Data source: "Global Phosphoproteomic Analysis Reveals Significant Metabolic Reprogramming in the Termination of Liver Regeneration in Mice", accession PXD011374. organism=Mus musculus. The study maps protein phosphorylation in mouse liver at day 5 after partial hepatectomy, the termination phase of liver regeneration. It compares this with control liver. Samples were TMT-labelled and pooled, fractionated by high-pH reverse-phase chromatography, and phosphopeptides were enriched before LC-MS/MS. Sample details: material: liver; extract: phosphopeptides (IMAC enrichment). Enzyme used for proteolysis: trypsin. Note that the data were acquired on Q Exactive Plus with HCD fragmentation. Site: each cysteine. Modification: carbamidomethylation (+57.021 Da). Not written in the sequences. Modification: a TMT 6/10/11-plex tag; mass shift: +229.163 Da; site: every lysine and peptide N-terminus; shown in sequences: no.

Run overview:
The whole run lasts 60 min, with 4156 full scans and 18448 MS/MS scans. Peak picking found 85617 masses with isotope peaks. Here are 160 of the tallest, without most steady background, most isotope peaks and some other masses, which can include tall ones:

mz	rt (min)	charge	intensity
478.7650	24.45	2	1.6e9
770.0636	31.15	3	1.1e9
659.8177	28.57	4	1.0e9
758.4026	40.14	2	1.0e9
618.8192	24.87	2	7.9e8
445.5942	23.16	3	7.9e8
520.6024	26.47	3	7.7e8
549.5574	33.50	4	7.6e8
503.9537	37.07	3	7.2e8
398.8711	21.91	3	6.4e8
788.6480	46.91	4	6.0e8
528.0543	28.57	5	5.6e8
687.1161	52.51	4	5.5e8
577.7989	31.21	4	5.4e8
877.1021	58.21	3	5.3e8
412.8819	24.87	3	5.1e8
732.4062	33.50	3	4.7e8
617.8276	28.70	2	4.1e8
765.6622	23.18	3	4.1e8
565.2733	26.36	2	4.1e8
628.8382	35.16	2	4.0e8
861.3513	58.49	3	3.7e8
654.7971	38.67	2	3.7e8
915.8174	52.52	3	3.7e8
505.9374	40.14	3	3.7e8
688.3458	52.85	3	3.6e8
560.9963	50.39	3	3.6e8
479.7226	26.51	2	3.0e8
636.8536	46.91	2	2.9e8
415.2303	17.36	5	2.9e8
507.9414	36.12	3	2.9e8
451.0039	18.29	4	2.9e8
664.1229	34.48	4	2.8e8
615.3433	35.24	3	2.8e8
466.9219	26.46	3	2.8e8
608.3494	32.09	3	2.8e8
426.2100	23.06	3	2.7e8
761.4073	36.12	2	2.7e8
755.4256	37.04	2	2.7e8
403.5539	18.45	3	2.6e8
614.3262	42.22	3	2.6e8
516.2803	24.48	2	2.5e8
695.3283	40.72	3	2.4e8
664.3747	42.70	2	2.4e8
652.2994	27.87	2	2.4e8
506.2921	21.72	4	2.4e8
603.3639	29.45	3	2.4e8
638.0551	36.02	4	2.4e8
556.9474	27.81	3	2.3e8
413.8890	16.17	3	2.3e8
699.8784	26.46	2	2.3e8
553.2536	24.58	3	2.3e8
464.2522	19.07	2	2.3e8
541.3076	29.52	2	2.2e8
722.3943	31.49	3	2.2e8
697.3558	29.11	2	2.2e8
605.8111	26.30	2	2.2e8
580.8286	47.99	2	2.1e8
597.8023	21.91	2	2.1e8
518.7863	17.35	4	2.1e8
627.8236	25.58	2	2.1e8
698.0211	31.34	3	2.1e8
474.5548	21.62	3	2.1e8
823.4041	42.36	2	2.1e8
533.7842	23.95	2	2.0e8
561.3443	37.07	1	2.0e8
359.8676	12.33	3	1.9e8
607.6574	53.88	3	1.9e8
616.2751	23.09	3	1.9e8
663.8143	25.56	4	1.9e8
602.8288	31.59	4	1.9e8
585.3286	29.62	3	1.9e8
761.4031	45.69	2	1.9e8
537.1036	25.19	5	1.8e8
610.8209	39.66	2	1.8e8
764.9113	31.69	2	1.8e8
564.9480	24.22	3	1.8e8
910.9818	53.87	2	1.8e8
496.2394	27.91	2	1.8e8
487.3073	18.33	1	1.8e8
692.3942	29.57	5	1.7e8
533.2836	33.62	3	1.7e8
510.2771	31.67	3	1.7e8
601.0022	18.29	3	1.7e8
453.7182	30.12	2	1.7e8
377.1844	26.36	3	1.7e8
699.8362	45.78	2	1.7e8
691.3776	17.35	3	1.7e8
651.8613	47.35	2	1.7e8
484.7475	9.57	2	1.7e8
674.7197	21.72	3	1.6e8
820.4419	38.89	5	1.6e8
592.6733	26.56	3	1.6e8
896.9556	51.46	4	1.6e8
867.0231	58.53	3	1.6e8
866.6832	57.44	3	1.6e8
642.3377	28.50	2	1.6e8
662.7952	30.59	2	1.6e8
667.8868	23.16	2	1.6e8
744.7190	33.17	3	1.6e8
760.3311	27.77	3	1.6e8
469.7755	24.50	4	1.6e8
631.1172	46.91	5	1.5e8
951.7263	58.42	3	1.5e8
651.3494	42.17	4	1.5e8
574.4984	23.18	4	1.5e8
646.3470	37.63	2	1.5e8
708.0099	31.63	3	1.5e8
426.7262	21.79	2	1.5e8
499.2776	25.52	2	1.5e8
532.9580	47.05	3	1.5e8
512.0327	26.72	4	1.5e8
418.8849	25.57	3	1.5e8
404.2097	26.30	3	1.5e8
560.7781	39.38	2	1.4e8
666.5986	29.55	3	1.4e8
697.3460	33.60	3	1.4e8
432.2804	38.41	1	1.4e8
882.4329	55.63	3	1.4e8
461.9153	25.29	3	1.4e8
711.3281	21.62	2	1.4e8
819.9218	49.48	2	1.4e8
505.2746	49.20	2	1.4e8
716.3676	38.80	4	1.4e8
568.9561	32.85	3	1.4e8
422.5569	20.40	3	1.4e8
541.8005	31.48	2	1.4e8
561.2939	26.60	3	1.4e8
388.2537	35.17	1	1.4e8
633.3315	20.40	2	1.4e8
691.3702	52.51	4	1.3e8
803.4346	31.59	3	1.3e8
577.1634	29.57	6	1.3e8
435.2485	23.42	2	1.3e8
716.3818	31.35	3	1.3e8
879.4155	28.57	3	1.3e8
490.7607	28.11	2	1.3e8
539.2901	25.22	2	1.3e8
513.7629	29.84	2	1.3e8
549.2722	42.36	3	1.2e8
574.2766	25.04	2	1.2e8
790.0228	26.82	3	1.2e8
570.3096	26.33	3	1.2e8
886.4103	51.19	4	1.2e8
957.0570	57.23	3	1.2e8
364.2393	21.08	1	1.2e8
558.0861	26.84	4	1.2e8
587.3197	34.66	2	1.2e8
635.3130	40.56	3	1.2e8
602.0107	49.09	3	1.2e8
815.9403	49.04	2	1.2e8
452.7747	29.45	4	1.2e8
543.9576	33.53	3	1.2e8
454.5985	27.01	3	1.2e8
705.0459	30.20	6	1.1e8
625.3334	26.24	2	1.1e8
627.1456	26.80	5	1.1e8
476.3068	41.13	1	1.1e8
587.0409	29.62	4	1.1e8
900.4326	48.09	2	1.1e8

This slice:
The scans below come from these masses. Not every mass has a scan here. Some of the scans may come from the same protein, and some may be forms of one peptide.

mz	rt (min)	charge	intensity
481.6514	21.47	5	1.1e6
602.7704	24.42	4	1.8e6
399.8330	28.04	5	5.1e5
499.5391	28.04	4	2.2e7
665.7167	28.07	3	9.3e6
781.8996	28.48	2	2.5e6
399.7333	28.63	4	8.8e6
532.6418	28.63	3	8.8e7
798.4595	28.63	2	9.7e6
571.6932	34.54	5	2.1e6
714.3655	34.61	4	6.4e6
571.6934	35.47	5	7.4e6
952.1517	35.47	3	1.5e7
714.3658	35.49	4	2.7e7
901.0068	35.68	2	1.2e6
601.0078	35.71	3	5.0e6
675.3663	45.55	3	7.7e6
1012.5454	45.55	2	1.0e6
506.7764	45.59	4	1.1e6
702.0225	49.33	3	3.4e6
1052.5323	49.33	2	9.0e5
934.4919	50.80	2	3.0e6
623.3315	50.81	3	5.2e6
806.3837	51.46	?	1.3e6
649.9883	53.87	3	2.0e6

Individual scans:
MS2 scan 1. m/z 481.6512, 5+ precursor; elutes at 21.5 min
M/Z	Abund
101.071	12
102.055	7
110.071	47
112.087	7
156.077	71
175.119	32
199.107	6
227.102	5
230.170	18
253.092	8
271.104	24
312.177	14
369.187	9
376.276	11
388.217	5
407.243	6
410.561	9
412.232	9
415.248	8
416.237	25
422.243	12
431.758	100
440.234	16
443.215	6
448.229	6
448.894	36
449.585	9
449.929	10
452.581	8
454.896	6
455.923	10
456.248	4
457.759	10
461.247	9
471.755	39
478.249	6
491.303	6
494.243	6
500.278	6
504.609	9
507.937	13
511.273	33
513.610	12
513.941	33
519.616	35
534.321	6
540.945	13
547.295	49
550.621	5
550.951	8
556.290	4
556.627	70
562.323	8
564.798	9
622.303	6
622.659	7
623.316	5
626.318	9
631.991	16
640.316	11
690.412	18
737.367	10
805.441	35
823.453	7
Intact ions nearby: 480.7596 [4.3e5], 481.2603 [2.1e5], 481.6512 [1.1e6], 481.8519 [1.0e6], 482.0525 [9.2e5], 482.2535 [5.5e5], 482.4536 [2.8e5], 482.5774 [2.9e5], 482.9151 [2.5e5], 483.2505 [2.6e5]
Peptide: RLEQGEGEARPSQPEAQHR (prob. 99%)
Protein: Golgin subfamily A member 4 (Golga4, Q91VW5)
Assigned peaks: 175.119 -> y1; 312.177 -> y2; 440.234 -> y3; 511.273 -> y4; 640.316 -> y5; 737.367 -> y6; 369.187 -> y6^2; 407.243 -> b5^2; 500.278 -> b7^2; 564.798 -> b8^2; 452.581 -> b10^3; 513.941 -> b12^3; 556.627 -> b13^3; 631.991 -> b15^3; 494.243 -> y4-17; 622.303 -> y5-18; 478.249 -> precursor-17^5; 412.232 -> internal-ARPS; 101.071 -> Imm-Q; 102.055 -> Imm-E; 110.071 -> Imm-H; 112.087 -> Imm-R-17; 230.170 -> intact tag

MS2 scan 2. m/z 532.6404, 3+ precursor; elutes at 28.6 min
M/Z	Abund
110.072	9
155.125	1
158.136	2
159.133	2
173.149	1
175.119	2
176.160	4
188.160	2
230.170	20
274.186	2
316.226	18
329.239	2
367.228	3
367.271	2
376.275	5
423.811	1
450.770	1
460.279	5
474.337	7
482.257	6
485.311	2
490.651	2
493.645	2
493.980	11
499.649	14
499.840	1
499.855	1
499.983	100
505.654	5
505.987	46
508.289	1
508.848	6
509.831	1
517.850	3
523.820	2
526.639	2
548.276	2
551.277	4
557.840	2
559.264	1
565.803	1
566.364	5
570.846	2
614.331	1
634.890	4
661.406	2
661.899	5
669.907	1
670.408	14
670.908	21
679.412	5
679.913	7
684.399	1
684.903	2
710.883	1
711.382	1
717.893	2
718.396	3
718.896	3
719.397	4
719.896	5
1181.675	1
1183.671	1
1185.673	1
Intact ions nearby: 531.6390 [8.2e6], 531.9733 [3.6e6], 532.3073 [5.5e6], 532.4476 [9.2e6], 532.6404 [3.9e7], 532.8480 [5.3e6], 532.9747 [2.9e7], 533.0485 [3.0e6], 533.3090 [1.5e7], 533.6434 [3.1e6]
Peptide: HDS[Phospho]TLKK (prob. 95%) / HDST[Phospho]LKK (prob. 5%)
The fragments leave the site open.
Protein: Monocarboxylate transporter 2 (Slc16a7, O70451)
Assigned peaks, taking the likeliest candidate: 376.275 -> y1; 367.271 -> y2^2; 423.811 -> y3^2; 474.337 -> y4^2; 557.840 -> y5^2; 367.228 -> b1; 482.257 -> b2; 508.848 -> y5-98^2; 566.364 -> y6-98^2; 551.277 -> b3-98; 499.983 -> precursor-98^3; 526.639 -> precursor-18^3; 110.072 -> Imm-H; 230.170 -> intact tag

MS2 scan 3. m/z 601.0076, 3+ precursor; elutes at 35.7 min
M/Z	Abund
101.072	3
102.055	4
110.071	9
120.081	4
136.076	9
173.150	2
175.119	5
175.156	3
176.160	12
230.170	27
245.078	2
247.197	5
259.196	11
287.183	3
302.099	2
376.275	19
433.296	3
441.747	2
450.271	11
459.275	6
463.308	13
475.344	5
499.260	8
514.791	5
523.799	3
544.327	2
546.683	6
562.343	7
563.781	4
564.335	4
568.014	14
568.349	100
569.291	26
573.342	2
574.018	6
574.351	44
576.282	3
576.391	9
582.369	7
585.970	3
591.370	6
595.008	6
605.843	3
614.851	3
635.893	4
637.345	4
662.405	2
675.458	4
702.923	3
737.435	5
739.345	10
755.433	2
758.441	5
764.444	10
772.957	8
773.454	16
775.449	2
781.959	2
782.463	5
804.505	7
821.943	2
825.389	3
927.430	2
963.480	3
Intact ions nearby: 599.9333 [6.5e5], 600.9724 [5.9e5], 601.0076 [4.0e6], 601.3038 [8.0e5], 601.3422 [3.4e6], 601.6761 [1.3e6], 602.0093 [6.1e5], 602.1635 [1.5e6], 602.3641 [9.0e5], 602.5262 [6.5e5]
Peptide: S[Phospho]KQDEVTVK (prob. 99%)
Protein: Monocarboxylate transporter 2 (Slc16a7, O70451)
Assigned peaks: 376.275 -> y1; 475.344 -> y2; 576.391 -> y3; 675.458 -> y4; 804.505 -> y5; 702.923 -> y8^2; 441.747 -> b3^2; 499.260 -> b4^2; 563.781 -> b5^2; 450.271 -> b4-98^2; 514.791 -> b5-98^2; 614.851 -> b7-98^2; 568.349 -> precursor-98^3; 595.008 -> precursor-18^3; 101.072 -> Imm-Q; 102.055 -> Imm-E; 230.170 -> intact tag

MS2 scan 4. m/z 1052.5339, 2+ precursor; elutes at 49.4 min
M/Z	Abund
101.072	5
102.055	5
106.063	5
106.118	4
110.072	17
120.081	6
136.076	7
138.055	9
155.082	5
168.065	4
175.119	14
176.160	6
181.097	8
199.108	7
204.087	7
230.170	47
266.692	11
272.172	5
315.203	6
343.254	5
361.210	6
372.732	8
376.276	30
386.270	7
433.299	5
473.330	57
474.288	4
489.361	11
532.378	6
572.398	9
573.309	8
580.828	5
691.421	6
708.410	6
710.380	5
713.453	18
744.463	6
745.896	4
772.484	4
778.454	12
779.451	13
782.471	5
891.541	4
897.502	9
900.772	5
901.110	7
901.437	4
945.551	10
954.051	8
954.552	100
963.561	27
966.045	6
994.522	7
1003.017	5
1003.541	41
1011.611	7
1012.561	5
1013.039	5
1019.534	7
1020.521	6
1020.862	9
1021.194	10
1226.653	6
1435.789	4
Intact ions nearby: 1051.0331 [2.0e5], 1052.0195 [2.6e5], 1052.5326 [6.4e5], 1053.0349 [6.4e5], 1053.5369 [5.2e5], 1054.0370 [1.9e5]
Peptide: RLVDS[Phospho]DGS[Phospho]LAEVPK (prob. 99%)
Protein: Metalloreductase STEAP3 (Steap3, Q8CI59)
Assigned peaks: 376.276 -> y1; 473.330 -> y2; 572.398 -> y3; 772.484 -> y5; 386.270 -> b1; 713.453 -> b4; 1011.611 -> y8-98; 782.471 -> b5-98; 897.502 -> b6-98; 1003.541 -> precursor-98^2; 102.055 -> Imm-E; 230.170 -> intact tag

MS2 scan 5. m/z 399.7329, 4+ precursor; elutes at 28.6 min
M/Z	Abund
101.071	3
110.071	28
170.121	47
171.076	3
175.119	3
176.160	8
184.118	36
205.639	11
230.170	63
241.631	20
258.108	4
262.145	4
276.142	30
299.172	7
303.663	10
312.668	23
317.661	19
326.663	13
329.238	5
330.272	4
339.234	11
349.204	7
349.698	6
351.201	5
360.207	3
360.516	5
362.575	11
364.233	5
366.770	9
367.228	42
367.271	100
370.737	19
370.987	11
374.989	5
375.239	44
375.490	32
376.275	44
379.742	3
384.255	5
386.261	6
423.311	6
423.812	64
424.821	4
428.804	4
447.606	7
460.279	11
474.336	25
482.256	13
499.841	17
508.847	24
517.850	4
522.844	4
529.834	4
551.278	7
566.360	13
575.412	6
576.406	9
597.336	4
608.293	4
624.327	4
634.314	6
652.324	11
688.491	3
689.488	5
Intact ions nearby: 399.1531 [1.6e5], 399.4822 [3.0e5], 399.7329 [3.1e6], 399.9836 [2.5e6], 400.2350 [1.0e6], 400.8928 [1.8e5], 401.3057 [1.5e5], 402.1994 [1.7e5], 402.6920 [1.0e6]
The same neutral mass as scan 2, at another charge and at about the same time. Recurring here: scan 2's b1, b2, y1, y2^2, y3^2 and y4^2.
Peptide: HDS[Phospho]TLKK (prob. 99%)
Protein: Monocarboxylate transporter 2 (Slc16a7, O70451)
Assigned peaks: 376.275 -> y1; 367.271 -> y2^2; 423.812 -> y3^2; 474.336 -> y4^2; 367.228 -> b1; 184.118 -> b1^2; 482.256 -> b2; 241.631 -> b2^2; 508.847 -> y5-98^2; 566.360 -> y6-98^2; 551.278 -> b3-98; 276.142 -> b3-98^2; 652.324 -> b4-98; 326.663 -> b4-98^2; 339.234 -> a1; 375.239 -> precursor-98^4; 110.071 -> Imm-H; 230.170 -> intact tag; 375.490 -> precursor-98^4+i

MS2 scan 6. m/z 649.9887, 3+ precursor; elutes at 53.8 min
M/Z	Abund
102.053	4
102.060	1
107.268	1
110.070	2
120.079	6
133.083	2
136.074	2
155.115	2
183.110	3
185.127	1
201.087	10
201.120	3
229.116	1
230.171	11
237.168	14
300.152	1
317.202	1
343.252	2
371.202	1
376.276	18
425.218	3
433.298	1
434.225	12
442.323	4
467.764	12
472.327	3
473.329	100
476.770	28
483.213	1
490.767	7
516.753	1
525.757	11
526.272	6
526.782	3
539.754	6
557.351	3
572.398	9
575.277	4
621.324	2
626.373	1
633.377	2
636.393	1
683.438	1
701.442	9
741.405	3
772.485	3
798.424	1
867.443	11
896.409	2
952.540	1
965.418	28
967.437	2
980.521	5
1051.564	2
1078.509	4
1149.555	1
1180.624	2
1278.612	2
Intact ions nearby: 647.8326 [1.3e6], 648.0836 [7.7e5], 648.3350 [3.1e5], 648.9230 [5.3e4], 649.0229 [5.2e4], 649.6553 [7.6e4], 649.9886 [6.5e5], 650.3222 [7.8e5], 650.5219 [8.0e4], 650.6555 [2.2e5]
Compared with scan 4, the neutral mass is about 156.11 Da lighter. Recurring here: scan 4's y1, y2, y3 and y5. Moved by the same mass: that scan's b4 to 557.351 (b3 here).
Peptide: LVDS[Phospho]DGS[Phospho]LAEVPK (prob. 99%)
Protein: Metalloreductase STEAP3 (Steap3, Q8CI59)
Assigned peaks: 376.276 -> y1; 473.329 -> y2; 237.168 -> y2^2; 572.398 -> y3; 701.442 -> y4; 772.485 -> y5; 526.782 -> y7^2; 343.252 -> b1; 442.323 -> b2; 557.351 -> b3; 683.438 -> y4-18; 626.373 -> b4-98; 741.405 -> b5-98; 798.424 -> b6-98; 965.418 -> b7-98; 1078.509 -> b8-98; 185.127 -> internal-LA; 201.087 -> internal-AE; 230.171 -> intact tag

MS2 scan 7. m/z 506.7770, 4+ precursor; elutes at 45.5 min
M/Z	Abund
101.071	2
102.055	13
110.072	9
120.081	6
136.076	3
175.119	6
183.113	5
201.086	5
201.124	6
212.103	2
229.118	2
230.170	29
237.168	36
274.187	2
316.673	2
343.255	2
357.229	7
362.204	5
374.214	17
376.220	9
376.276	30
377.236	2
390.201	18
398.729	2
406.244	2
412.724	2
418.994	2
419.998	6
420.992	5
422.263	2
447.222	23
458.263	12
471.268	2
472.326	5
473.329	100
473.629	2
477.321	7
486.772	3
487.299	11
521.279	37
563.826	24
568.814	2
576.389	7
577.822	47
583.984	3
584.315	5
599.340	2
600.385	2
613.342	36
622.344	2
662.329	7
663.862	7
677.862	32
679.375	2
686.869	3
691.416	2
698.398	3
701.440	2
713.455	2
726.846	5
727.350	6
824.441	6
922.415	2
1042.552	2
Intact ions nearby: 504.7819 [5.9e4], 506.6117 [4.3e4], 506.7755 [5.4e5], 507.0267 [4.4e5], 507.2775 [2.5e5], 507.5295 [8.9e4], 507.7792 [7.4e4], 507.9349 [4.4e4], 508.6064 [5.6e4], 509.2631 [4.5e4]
Compared with scan 4, this peptide measures about 79.97 Da lighter. Shared peaks include scan 4's b4, y1 and y2.
Peptide: RLVDSDGS[Phospho]LAEVPK (prob. 98%)
Protein: Metalloreductase STEAP3 (Steap3, Q8CI59)
Assigned peaks: 376.276 -> y1; 473.329 -> y2; 237.168 -> y2^2; 701.440 -> y4; 713.455 -> b4; 357.229 -> b4^2; 458.263 -> b6^2; 486.772 -> b7^2; 662.329 -> b10^2; 726.846 -> b11^2; 521.279 -> b8-98^2; 577.822 -> b9-98^2; 613.342 -> b10-98^2; 677.862 -> b11-98^2; 201.086 -> internal-AE; 201.124 -> internal-EV-28; 229.118 -> internal-EV; 102.055 -> Imm-E; 230.170 -> intact tag; 727.350 -> b11^2+i

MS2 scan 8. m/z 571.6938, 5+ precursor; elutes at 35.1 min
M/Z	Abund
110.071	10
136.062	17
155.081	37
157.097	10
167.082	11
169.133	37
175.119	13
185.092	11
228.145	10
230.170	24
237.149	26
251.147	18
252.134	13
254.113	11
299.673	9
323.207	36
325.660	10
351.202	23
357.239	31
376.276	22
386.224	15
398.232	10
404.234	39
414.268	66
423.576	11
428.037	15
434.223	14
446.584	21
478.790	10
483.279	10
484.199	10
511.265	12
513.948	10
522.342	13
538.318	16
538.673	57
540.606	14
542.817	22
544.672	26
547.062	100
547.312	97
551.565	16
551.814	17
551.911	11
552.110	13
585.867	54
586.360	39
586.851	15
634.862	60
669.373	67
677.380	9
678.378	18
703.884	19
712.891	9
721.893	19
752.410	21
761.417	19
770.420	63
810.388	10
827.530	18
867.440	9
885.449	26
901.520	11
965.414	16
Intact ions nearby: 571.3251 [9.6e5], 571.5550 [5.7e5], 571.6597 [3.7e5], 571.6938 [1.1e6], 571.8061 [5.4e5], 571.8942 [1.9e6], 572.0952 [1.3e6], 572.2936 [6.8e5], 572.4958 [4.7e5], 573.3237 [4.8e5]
Peptide: SSPPATDPGPVPS[Phospho]SPSQEPPTKR (prob. 45%) / SSPPAT[Phospho]DPGPVPSSPSQEPPTKR (prob. 30%) / SSPPATDPGPVPSS[Phospho]PSQEPPTKR (prob. 20%)
The fragments leave the site open.
Protein: UBX domain-containing protein 1 (Ubxn1, Q922Y1)
Assigned peaks, taking the likeliest candidate: 175.119 -> y1; 827.530 -> y5; 414.268 -> y5^2; 478.790 -> y6^2; 542.817 -> y7^2; 634.862 -> y9^2; 423.576 -> y9^3; 678.378 -> y10^2; 540.606 -> y12^3; 404.234 -> b2; 669.373 -> b5; 770.420 -> b6; 885.449 -> b7; 712.891 -> y11-98^2; 761.417 -> y12-98^2; 386.224 -> b2-18; 483.279 -> b3-18; 752.410 -> b6-18; 867.440 -> b7-18; 252.134 -> internal-PGP; 351.202 -> internal-PGPV; 230.170 -> intact tag

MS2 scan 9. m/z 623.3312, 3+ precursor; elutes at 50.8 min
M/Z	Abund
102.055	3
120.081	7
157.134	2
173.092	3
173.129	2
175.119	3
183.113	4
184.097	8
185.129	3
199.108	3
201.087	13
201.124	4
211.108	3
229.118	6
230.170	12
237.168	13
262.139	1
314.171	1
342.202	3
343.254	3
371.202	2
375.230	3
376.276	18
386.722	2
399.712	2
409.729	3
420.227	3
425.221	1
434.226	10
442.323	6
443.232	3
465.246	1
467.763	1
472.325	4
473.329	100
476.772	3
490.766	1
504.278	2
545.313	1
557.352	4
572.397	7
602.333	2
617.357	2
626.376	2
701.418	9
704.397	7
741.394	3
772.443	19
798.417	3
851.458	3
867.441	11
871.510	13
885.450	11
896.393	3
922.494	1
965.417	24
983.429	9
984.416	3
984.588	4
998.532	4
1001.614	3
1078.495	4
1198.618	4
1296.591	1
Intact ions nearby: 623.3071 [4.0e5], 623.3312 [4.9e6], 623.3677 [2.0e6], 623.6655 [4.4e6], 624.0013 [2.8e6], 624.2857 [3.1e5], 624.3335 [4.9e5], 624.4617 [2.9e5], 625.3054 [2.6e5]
Compared with scan 6, this peptide measures about 79.97 Da lighter. Recurring here: scan 6's b1, b2, b3, y1, y2, y2^2 and y3.
Peptide: LVDS[Phospho]DGSLAEVPK (prob. 99%)
Protein: Metalloreductase STEAP3 (Steap3, Q8CI59)
Assigned peaks: 376.276 -> y1; 473.329 -> y2; 237.168 -> y2^2; 572.397 -> y3; 343.254 -> b1; 442.323 -> b2; 557.352 -> b3; 896.393 -> b6; 983.429 -> b7; 1296.591 -> b10; 626.376 -> b4-98; 741.394 -> b5-98; 798.417 -> b6-98; 885.450 -> b7-98; 965.417 -> b7-18; 998.532 -> b8-98; 1078.495 -> b8-18; 1198.618 -> b10-98; 157.134 -> internal-LA-28; 173.092 -> internal-AE-28; 173.129 -> internal-SL-28; 183.113 -> internal-SL-18; 185.129 -> internal-LA; 201.087 -> internal-AE; 201.124 -> internal-SL; 211.108 -> internal-EV-18; 229.118 -> internal-EV; 314.171 -> internal-LAE; 102.055 -> Imm-E; 230.170 -> intact tag

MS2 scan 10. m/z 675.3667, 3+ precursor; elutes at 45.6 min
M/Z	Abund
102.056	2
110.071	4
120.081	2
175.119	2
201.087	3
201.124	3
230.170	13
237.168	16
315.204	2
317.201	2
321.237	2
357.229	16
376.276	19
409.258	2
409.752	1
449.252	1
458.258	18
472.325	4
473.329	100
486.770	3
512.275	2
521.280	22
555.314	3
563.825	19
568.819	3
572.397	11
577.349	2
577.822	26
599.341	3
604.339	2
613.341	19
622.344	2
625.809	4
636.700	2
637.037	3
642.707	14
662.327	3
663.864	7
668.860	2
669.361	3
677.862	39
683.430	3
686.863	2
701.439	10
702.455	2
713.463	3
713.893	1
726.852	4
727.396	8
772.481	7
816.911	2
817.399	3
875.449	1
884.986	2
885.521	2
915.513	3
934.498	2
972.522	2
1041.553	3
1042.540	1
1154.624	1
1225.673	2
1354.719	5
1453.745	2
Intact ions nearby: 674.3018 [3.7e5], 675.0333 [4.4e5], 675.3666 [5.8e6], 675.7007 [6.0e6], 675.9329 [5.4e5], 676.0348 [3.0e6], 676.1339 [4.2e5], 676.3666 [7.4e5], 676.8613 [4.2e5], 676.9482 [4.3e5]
The same neutral mass as scan 7, at another charge and at about the same time. Recurring here: that scan's b6^2, b7^2, b10^2, b11^2, y1, y2, y2^2 and y4.
Peptide: RLVDSDGS[Phospho]LAEVPK (prob. 99%)
Protein: Metalloreductase STEAP3 (Steap3, Q8CI59)
Assigned peaks: 376.276 -> y1; 473.329 -> y2; 237.168 -> y2^2; 572.397 -> y3; 701.439 -> y4; 772.481 -> y5; 357.229 -> b4^2; 915.513 -> b6; 458.258 -> b6^2; 486.770 -> b7^2; 662.327 -> b10^2; 726.852 -> b11^2; 683.430 -> y4-18; 563.825 -> y9-98^2; 449.252 -> b6-18^2; 1041.553 -> b8-98; 521.280 -> b8-98^2; 577.822 -> b9-98^2; 1225.673 -> b10-98; 613.341 -> b10-98^2; 1354.719 -> b11-98; 677.862 -> b11-98^2; 727.396 -> b12-98^2; 642.707 -> precursor-98^3; 669.361 -> precursor-18^3; 201.087 -> internal-AE; 102.056 -> Imm-E; 230.170 -> intact tag

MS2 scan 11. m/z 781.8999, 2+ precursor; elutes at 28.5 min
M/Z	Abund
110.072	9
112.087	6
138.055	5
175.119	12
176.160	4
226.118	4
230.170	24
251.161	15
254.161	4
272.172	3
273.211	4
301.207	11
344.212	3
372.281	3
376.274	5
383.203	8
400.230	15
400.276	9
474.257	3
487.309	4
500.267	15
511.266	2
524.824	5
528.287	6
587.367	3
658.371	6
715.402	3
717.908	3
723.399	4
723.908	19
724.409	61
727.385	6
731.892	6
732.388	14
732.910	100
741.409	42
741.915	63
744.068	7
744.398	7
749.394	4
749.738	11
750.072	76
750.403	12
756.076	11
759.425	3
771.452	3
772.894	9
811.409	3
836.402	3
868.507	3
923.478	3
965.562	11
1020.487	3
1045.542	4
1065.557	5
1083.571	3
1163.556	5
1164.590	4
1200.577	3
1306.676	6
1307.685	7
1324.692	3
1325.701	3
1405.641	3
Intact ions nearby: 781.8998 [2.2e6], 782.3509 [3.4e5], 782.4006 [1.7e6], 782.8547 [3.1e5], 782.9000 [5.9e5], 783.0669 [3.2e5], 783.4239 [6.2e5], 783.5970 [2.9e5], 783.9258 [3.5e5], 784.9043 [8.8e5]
Peptide: AVSGNT[Phospho]PVQPQR (prob. 99%)
Protein: Targeting protein for Xklp2 (Tpx2, A2APB8)
Assigned peaks: 175.119 -> y1; 400.230 -> y3; 528.287 -> y4; 724.409 -> y6; 301.207 -> b1; 400.276 -> b2; 487.309 -> b3; 658.371 -> b5; 1163.556 -> b9; 383.203 -> y3-17; 511.266 -> y4-17; 741.409 -> b6-98; 273.211 -> a1; 372.281 -> a2; 732.910 -> precursor-98^2; 772.894 -> precursor-18^2; 226.118 -> internal-QP; 112.087 -> Imm-R-17; 230.170 -> intact tag

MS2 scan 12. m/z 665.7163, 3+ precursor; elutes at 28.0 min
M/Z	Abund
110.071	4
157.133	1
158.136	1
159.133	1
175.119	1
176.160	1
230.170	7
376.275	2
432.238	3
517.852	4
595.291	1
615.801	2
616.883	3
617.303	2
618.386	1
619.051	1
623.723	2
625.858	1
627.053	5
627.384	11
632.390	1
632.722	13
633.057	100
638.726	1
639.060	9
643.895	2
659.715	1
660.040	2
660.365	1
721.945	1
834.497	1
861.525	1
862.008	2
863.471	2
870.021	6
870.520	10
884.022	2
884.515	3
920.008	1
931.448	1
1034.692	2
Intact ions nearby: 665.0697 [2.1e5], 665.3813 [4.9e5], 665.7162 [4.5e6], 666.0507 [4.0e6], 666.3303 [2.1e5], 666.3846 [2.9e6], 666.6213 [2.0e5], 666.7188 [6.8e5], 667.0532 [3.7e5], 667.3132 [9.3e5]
Peptide: VGS[Phospho]RHDSTLKK (prob. 90%)
Protein: Monocarboxylate transporter 2 (Slc16a7, O70451)
Assigned peaks: 376.275 -> y1; 1034.692 -> y5; 517.852 -> y5^2; 643.895 -> y7^2; 721.945 -> y8^2; 863.471 -> b6-98; 432.238 -> b6-98^2; 633.057 -> precursor-98^3; 659.715 -> precursor-18^3; 660.040 -> precursor-17^3; 110.071 -> Imm-H; 230.170 -> intact tag

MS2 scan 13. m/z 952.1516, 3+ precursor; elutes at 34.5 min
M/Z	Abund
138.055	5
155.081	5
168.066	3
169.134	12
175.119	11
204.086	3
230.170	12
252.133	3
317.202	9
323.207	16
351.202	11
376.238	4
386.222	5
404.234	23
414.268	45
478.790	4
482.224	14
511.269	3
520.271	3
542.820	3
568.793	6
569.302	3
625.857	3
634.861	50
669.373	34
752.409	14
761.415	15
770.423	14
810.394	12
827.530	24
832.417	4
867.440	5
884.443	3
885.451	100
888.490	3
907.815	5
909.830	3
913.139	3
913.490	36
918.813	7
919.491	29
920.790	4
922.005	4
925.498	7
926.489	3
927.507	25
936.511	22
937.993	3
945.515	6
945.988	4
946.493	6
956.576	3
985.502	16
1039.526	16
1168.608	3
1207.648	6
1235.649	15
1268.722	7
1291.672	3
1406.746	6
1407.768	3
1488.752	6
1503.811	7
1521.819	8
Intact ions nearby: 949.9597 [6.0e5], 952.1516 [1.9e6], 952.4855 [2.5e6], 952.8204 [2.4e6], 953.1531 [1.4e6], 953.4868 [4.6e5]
Peptide: SSPPATDPGPVPSS[Phospho]PSQEPPTKR (prob. 90%) / SSPPATDPGPVPS[Phospho]SPSQEPPTKR (prob. 10%)
The fragments leave the site open.
Protein: UBX domain-containing protein 1 (Ubxn1, Q922Y1)
Assigned peaks, taking the likeliest candidate: 175.119 -> y1; 827.530 -> y5; 414.268 -> y5^2; 956.576 -> y6; 478.790 -> y6^2; 542.820 -> y7^2; 1268.722 -> y9; 634.861 -> y9^2; 985.502 -> y16^2; 317.202 -> b1; 404.234 -> b2; 669.373 -> b5; 770.423 -> b6; 885.451 -> b7; 1039.526 -> b9; 1235.649 -> b11; 625.857 -> y9-18^2; 1521.819 -> y12-98; 761.415 -> y12-98^2; 936.511 -> y16-98^2; 386.222 -> b2-18; 752.409 -> b6-18; 867.440 -> b7-18; 1488.752 -> b14-98; 1291.672 -> b22-98^2; 376.238 -> a2; 1207.648 -> a11; 919.491 -> precursor-98^3; 155.081 -> internal-PG; 252.133 -> internal-PGP; 351.202 -> internal-PGPV; 482.224 -> internal-PPATD; 230.170 -> intact tag

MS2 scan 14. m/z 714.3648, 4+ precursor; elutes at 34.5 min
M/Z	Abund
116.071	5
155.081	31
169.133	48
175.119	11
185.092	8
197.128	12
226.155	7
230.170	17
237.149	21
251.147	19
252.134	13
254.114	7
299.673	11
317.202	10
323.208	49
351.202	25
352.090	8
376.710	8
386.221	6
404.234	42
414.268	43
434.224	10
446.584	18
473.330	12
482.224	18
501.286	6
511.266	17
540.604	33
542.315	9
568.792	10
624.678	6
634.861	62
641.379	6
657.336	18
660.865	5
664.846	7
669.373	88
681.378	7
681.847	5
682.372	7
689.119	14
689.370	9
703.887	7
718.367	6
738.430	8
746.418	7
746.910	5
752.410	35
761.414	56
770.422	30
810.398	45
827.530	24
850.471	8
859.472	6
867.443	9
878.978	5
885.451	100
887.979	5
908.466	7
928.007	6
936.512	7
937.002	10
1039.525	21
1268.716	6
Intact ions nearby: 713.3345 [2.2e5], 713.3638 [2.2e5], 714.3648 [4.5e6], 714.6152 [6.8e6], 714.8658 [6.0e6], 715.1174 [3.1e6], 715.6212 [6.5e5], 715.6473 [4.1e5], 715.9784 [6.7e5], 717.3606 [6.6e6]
The same neutral mass as scan 13, in a different charge state and at about the same time. The peaks in common include that scan's b6, b7, b9, y1, y5, y5^2, y9 and y9^2.
Peptide: SSPPATDPGPVPSS[Phospho]PSQEPPTKR (prob. 90%) / SSPPATDPGPVPS[Phospho]SPSQEPPTKR (prob. 10%)
The fragments leave the site open.
Protein: UBX domain-containing protein 1 (Ubxn1, Q922Y1)
Assigned peaks, taking the likeliest candidate: 175.119 -> y1; 827.530 -> y5; 414.268 -> y5^2; 1268.716 -> y9; 634.861 -> y9^2; 718.367 -> y10^2; 810.398 -> y12^2; 540.604 -> y12^3; 908.466 -> y14^2; 657.336 -> y16^3; 317.202 -> b1; 404.234 -> b2; 501.286 -> b3; 669.373 -> b5; 770.422 -> b6; 885.451 -> b7; 1039.525 -> b9; 761.414 -> y12-98^2; 859.472 -> y14-98^2; 887.979 -> y15-98^2; 936.512 -> y16-98^2; 386.221 -> b2-18; 752.410 -> b6-18; 867.443 -> b7-18; 641.379 -> a5; 155.081 -> internal-PG; 169.133 -> internal-PV-28; 185.092 -> internal-SP; 197.128 -> internal-PV; 252.134 -> internal-PGP; 351.202 -> internal-PGPV; 352.090 -> internal-PSS[Phospho]; 482.224 -> internal-PPATD; 230.170 -> intact tag

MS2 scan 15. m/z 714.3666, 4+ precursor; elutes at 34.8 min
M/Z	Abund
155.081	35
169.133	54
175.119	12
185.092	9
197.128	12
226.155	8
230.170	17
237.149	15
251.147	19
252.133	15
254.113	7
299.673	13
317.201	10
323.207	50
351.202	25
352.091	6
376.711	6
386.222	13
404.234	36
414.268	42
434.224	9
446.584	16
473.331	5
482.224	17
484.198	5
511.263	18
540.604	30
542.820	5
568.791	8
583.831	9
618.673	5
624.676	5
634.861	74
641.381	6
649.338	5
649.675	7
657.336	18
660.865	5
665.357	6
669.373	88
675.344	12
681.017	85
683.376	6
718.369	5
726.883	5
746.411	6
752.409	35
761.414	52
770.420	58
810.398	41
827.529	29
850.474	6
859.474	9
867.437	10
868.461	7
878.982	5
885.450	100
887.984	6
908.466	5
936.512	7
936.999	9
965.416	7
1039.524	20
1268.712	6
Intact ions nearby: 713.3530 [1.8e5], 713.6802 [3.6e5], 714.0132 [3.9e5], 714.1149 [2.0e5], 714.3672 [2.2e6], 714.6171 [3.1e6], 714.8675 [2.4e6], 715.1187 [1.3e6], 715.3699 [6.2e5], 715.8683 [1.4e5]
The same neutral mass as scan 13, in a different charge state and at about the same time. Recurring here: that scan's b7, b9, y1, y5, y5^2, y7^2, y9 and y9^2.
Peptide: SSPPATDPGPVPSS[Phospho]PSQEPPTKR (prob. 85%) / SSPPATDPGPVPS[Phospho]SPSQEPPTKR (prob. 10%)
The fragments leave the site open.
Protein: UBX domain-containing protein 1 (Ubxn1, Q922Y1)
Assigned peaks, taking the likeliest candidate: 175.119 -> y1; 827.529 -> y5; 414.268 -> y5^2; 542.820 -> y7^2; 1268.712 -> y9; 634.861 -> y9^2; 810.398 -> y12^2; 540.604 -> y12^3; 908.466 -> y14^2; 657.336 -> y16^3; 317.201 -> b1; 404.234 -> b2; 669.373 -> b5; 770.420 -> b6; 885.450 -> b7; 1039.524 -> b9; 761.414 -> y12-98^2; 859.474 -> y14-98^2; 887.984 -> y15-98^2; 936.512 -> y16-98^2; 386.222 -> b2-18; 752.409 -> b6-18; 867.437 -> b7-18; 641.381 -> a5; 155.081 -> internal-PG; 169.133 -> internal-PV-28; 185.092 -> internal-SP; 197.128 -> internal-PV; 252.133 -> internal-PGP; 351.202 -> internal-PGPV; 352.091 -> internal-PSS[Phospho]; 482.224 -> internal-PPATD; 230.170 -> intact tag

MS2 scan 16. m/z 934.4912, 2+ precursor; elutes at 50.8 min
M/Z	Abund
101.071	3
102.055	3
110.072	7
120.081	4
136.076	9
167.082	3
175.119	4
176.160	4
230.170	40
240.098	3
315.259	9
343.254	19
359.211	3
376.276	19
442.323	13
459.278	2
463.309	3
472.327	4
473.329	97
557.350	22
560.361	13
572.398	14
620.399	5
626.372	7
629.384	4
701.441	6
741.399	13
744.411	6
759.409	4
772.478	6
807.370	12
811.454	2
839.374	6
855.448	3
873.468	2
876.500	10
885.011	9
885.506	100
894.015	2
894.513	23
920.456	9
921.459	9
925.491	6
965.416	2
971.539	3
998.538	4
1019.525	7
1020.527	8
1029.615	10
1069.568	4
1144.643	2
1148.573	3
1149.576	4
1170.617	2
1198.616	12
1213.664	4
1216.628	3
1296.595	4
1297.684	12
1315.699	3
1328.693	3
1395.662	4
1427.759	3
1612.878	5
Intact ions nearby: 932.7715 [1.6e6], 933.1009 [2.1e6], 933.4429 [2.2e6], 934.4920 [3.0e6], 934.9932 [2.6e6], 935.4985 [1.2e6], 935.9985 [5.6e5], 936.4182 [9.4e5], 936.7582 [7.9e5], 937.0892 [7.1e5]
Same neutral mass as scan 9, at another charge and at about the same time. Shared peaks include that scan's b1, b2, b3, b10, y1, y2 and y3.
Peptide: LVDS[Phospho]DGSLAEVPK (prob. 99%)
Protein: Metalloreductase STEAP3 (Steap3, Q8CI59)
Assigned peaks: 376.276 -> y1; 473.329 -> y2; 572.398 -> y3; 701.441 -> y4; 772.478 -> y5; 1029.615 -> y8; 1144.643 -> y9; 343.254 -> b1; 442.323 -> b2; 557.350 -> b3; 839.374 -> b5; 1296.595 -> b10; 1395.662 -> b11; 1213.664 -> y10-98; 1328.693 -> y11-98; 1427.759 -> y12-98; 626.372 -> b4-98; 741.399 -> b5-98; 965.416 -> b7-18; 998.538 -> b8-98; 1069.568 -> b9-98; 1198.616 -> b10-98; 1297.684 -> b11-98; 315.259 -> a1; 885.506 -> precursor-98^2; 925.491 -> precursor-18^2; 102.055 -> Imm-E; 230.170 -> intact tag

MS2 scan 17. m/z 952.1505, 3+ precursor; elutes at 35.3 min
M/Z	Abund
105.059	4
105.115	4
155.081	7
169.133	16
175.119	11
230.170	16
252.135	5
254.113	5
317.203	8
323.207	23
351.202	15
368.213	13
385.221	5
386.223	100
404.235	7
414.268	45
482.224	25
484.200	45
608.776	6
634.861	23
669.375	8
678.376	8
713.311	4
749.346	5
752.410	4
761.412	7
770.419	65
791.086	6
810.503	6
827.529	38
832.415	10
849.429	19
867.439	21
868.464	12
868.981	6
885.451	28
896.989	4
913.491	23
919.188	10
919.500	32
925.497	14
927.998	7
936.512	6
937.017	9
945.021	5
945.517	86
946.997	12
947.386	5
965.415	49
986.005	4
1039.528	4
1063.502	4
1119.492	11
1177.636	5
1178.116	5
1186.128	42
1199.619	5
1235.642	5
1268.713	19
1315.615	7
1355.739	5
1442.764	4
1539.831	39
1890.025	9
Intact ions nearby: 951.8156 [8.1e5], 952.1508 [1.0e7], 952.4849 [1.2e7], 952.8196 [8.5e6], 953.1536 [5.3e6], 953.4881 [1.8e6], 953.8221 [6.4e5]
The same neutral mass as scan 14, in a different charge state. A modification may sit on another residue here, which would move the fragments between the two sites. Shared peaks include scan 14's b1, y1, y5, y5^2, y9 and y9^2.
Peptide: SS[Phospho]PPATDPGPVPSSPSQEPPTKR (prob. 95%)
Protein: UBX domain-containing protein 1 (Ubxn1, Q922Y1)
Assigned peaks: 175.119 -> y1; 827.529 -> y5; 414.268 -> y5^2; 1268.713 -> y9; 634.861 -> y9^2; 1355.739 -> y10; 678.376 -> y10^2; 1539.831 -> y12; 770.419 -> y12^2; 896.989 -> y15^2; 1890.025 -> y16; 945.517 -> y16^2; 1186.128 -> y21^2; 791.086 -> y21^3; 317.203 -> b1; 484.200 -> b2; 749.346 -> b5; 965.415 -> b7; 1119.492 -> b9; 1315.615 -> b11; 810.503 -> y5-17; 669.375 -> y10-18^2; 761.412 -> y12-18^2; 936.512 -> y16-18^2; 386.223 -> b2-98; 752.410 -> b6-98; 867.439 -> b7-98; 919.500 -> precursor-98^3; 155.081 -> internal-PG; 252.135 -> internal-PGP; 351.202 -> internal-PGPV; 482.224 -> internal-PPATD; 230.170 -> intact tag; 937.017 -> y16-18^2+i

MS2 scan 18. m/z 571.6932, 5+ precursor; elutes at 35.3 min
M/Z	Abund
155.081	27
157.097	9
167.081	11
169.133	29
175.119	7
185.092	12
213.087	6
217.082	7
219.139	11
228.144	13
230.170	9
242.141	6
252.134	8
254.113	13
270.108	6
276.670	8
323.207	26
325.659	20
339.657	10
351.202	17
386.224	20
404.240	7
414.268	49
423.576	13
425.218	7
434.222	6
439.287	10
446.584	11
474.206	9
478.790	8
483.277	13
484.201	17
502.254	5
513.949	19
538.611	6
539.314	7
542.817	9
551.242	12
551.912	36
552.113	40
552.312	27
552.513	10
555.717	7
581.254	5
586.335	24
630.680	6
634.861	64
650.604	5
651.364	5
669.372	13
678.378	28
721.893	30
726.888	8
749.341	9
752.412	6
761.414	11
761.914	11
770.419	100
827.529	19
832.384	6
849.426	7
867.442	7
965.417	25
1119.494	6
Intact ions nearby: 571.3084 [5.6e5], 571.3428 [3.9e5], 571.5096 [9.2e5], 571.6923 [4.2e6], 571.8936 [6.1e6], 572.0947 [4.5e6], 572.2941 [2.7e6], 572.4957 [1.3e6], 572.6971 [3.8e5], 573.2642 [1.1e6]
The same neutral mass as scan 17, at another charge and at about the same time. The peaks in common include scan 17's b7, b9, y1, y5, y5^2, y9^2, y10^2 and y12^2.
Peptide: SS[Phospho]PPATDPGPVPSSPSQEPPTKR (prob. 70%) / S[Phospho]SPPATDPGPVPSSPSQEPPTKR (prob. 25%)
The fragments leave the site open.
Protein: UBX domain-containing protein 1 (Ubxn1, Q922Y1)
Assigned peaks, taking the likeliest candidate: 175.119 -> y1; 827.529 -> y5; 414.268 -> y5^2; 478.790 -> y6^2; 542.817 -> y7^2; 586.335 -> y8^2; 634.861 -> y9^2; 423.576 -> y9^3; 678.378 -> y10^2; 721.893 -> y11^2; 770.419 -> y12^2; 513.949 -> y12^3; 630.680 -> y16^3; 484.201 -> b2; 581.254 -> b3; 749.341 -> b5; 965.417 -> b7; 1119.494 -> b9; 669.372 -> y10-18^2; 761.414 -> y12-18^2; 761.914 -> y12-17^2; 386.224 -> b2-98; 483.277 -> b3-98; 651.364 -> b5-98; 752.412 -> b6-98; 832.384 -> b6-18; 867.442 -> b7-98; 155.081 -> internal-PG; 157.097 -> internal-PS-28; 167.081 -> internal-PS-18; 185.092 -> internal-PS; 213.087 -> internal-DP; 217.082 -> internal-TD; 252.134 -> internal-PGP; 270.108 -> internal-DPG; 351.202 -> internal-PGPV; 230.170 -> intact tag

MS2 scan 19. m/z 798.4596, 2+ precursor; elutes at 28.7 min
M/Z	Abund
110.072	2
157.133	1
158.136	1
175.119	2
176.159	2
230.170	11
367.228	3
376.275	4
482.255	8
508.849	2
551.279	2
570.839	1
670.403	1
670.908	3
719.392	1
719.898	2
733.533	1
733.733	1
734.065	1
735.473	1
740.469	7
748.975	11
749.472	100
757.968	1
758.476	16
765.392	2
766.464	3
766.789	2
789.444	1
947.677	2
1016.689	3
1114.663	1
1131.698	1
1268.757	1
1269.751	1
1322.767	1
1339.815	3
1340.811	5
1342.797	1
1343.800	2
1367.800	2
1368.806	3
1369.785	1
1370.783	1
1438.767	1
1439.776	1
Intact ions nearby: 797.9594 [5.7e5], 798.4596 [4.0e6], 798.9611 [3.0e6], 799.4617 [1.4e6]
The same neutral mass as scan 5, at another charge and at about the same time. The peaks in common include scan 5's b1, b2 and y1.
Peptide: HDS[Phospho]TLKK (prob. 95%)
Protein: Monocarboxylate transporter 2 (Slc16a7, O70451)
Assigned peaks: 376.275 -> y1; 733.533 -> y2; 1114.663 -> y5; 367.228 -> b1; 482.255 -> b2; 1016.689 -> y5-98; 508.849 -> y5-98^2; 551.279 -> b3-98; 749.472 -> precursor-98^2; 110.072 -> Imm-H; 230.170 -> intact tag

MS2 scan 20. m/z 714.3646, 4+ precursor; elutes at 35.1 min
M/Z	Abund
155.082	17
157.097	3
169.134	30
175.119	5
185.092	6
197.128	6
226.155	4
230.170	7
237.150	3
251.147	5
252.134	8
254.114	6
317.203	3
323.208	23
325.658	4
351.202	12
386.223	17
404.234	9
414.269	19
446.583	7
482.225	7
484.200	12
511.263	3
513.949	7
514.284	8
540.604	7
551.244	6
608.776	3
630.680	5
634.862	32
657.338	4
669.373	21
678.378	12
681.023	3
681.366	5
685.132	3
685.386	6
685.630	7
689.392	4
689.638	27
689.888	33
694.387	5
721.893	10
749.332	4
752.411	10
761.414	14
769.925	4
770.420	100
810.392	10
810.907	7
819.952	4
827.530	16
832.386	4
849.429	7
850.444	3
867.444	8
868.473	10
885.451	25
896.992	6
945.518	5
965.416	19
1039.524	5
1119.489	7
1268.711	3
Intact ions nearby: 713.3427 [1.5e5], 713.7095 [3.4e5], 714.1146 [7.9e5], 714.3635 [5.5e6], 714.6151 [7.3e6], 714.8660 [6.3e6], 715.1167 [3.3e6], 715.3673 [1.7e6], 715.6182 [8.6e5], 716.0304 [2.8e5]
Same neutral mass as scan 17, at another charge and at about the same time. The peaks in common include scan 17's y5, y5^2, y9, y9^2, y10^2, y12^2, y15^2 and y16^2.
Peptide: SS[Phospho]PPATDPGPVPSSPSQEPPTKR (prob. 50%) / SSPPAT[Phospho]DPGPVPSSPSQEPPTKR (prob. 45%)
The fragments leave the site open.
Protein: UBX domain-containing protein 1 (Ubxn1, Q922Y1)
Assigned peaks, taking the likeliest candidate: 175.119 -> y1; 827.530 -> y5; 414.269 -> y5^2; 1268.711 -> y9; 634.862 -> y9^2; 678.378 -> y10^2; 721.893 -> y11^2; 770.420 -> y12^2; 513.949 -> y12^3; 819.952 -> y13^2; 868.473 -> y14^2; 896.992 -> y15^2; 945.518 -> y16^2; 630.680 -> y16^3; 317.203 -> b1; 484.200 -> b2; 965.416 -> b7; 1119.489 -> b9; 669.373 -> y10-18^2; 761.414 -> y12-18^2; 386.223 -> b2-98; 752.411 -> b6-98; 832.386 -> b6-18; 867.444 -> b7-98; 155.082 -> internal-PG; 157.097 -> internal-PS-28; 169.134 -> internal-PV-28; 185.092 -> internal-PS; 197.128 -> internal-PV; 252.134 -> internal-PGP; 351.202 -> internal-PGPV; 482.225 -> internal-PPATD; 230.170 -> intact tag; 514.284 -> y12^3+i

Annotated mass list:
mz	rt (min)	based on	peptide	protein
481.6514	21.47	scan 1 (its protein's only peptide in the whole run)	RLEQGEGEARPSQPEAQHR	Golga4 (rests on one peptide)
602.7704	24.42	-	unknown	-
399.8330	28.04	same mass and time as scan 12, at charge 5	VGS[Phospho]RHDSTLKK	Slc16a7
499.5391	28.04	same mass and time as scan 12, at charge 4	VGS[Phospho]RHDSTLKK	Slc16a7
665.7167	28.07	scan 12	VGS[Phospho]RHDSTLKK	Slc16a7
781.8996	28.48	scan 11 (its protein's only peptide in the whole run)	AVSGNT[Phospho]PVQPQR	Tpx2 (rests on one peptide)
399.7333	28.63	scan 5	HDS[Phospho]TLKK	Slc16a7
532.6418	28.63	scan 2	HDS[Phospho]TLKK (site uncertain)	Slc16a7
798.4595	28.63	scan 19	HDS[Phospho]TLKK	Slc16a7
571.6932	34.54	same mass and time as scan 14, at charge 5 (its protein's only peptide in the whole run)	SSPPATDPGPVPSS[Phospho]PSQEPPTKR (site uncertain)	Ubxn1 (rests on one peptide)
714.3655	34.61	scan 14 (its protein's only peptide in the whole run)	SSPPATDPGPVPSS[Phospho]PSQEPPTKR (site uncertain)	Ubxn1 (rests on one peptide)
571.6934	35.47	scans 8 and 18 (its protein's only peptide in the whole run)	SS[Phospho]PPATDPGPVPSSPSQEPPTKR (site uncertain)	Ubxn1 (rests on one peptide)
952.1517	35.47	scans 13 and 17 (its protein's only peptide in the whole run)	SS[Phospho]PPATDPGPVPSSPSQEPPTKR	Ubxn1 (rests on one peptide)
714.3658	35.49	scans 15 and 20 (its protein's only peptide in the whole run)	SSPPATDPGPVPSS[Phospho]PSQEPPTKR (site uncertain)	Ubxn1 (rests on one peptide)
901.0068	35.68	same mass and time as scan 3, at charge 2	S[Phospho]KQDEVTVK	Slc16a7
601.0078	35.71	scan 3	S[Phospho]KQDEVTVK	Slc16a7
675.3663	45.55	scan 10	RLVDSDGS[Phospho]LAEVPK	Steap3
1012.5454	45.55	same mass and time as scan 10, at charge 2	RLVDSDGS[Phospho]LAEVPK	Steap3
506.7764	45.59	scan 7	RLVDSDGS[Phospho]LAEVPK	Steap3
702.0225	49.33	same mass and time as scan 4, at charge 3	RLVDS[Phospho]DGS[Phospho]LAEVPK	Steap3
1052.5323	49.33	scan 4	RLVDS[Phospho]DGS[Phospho]LAEVPK	Steap3
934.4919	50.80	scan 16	LVDS[Phospho]DGSLAEVPK	Steap3
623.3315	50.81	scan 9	LVDS[Phospho]DGSLAEVPK	Steap3
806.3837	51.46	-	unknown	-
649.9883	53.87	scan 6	LVDS[Phospho]DGS[Phospho]LAEVPK	Steap3

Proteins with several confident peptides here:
- Scans 2, 3, 5, 12 and 19: 3 peptides of Monocarboxylate transporter 2 (Slc16a7, O70451). These scans cover residues 212-222 and 459-467 of its 484 residues.
- Scans 4, 6, 7, 9, 10 and 16: 2 peptides of Metalloreductase STEAP3 (Steap3, Q8CI59). These scans cover residues 13-26 of its 488 residues.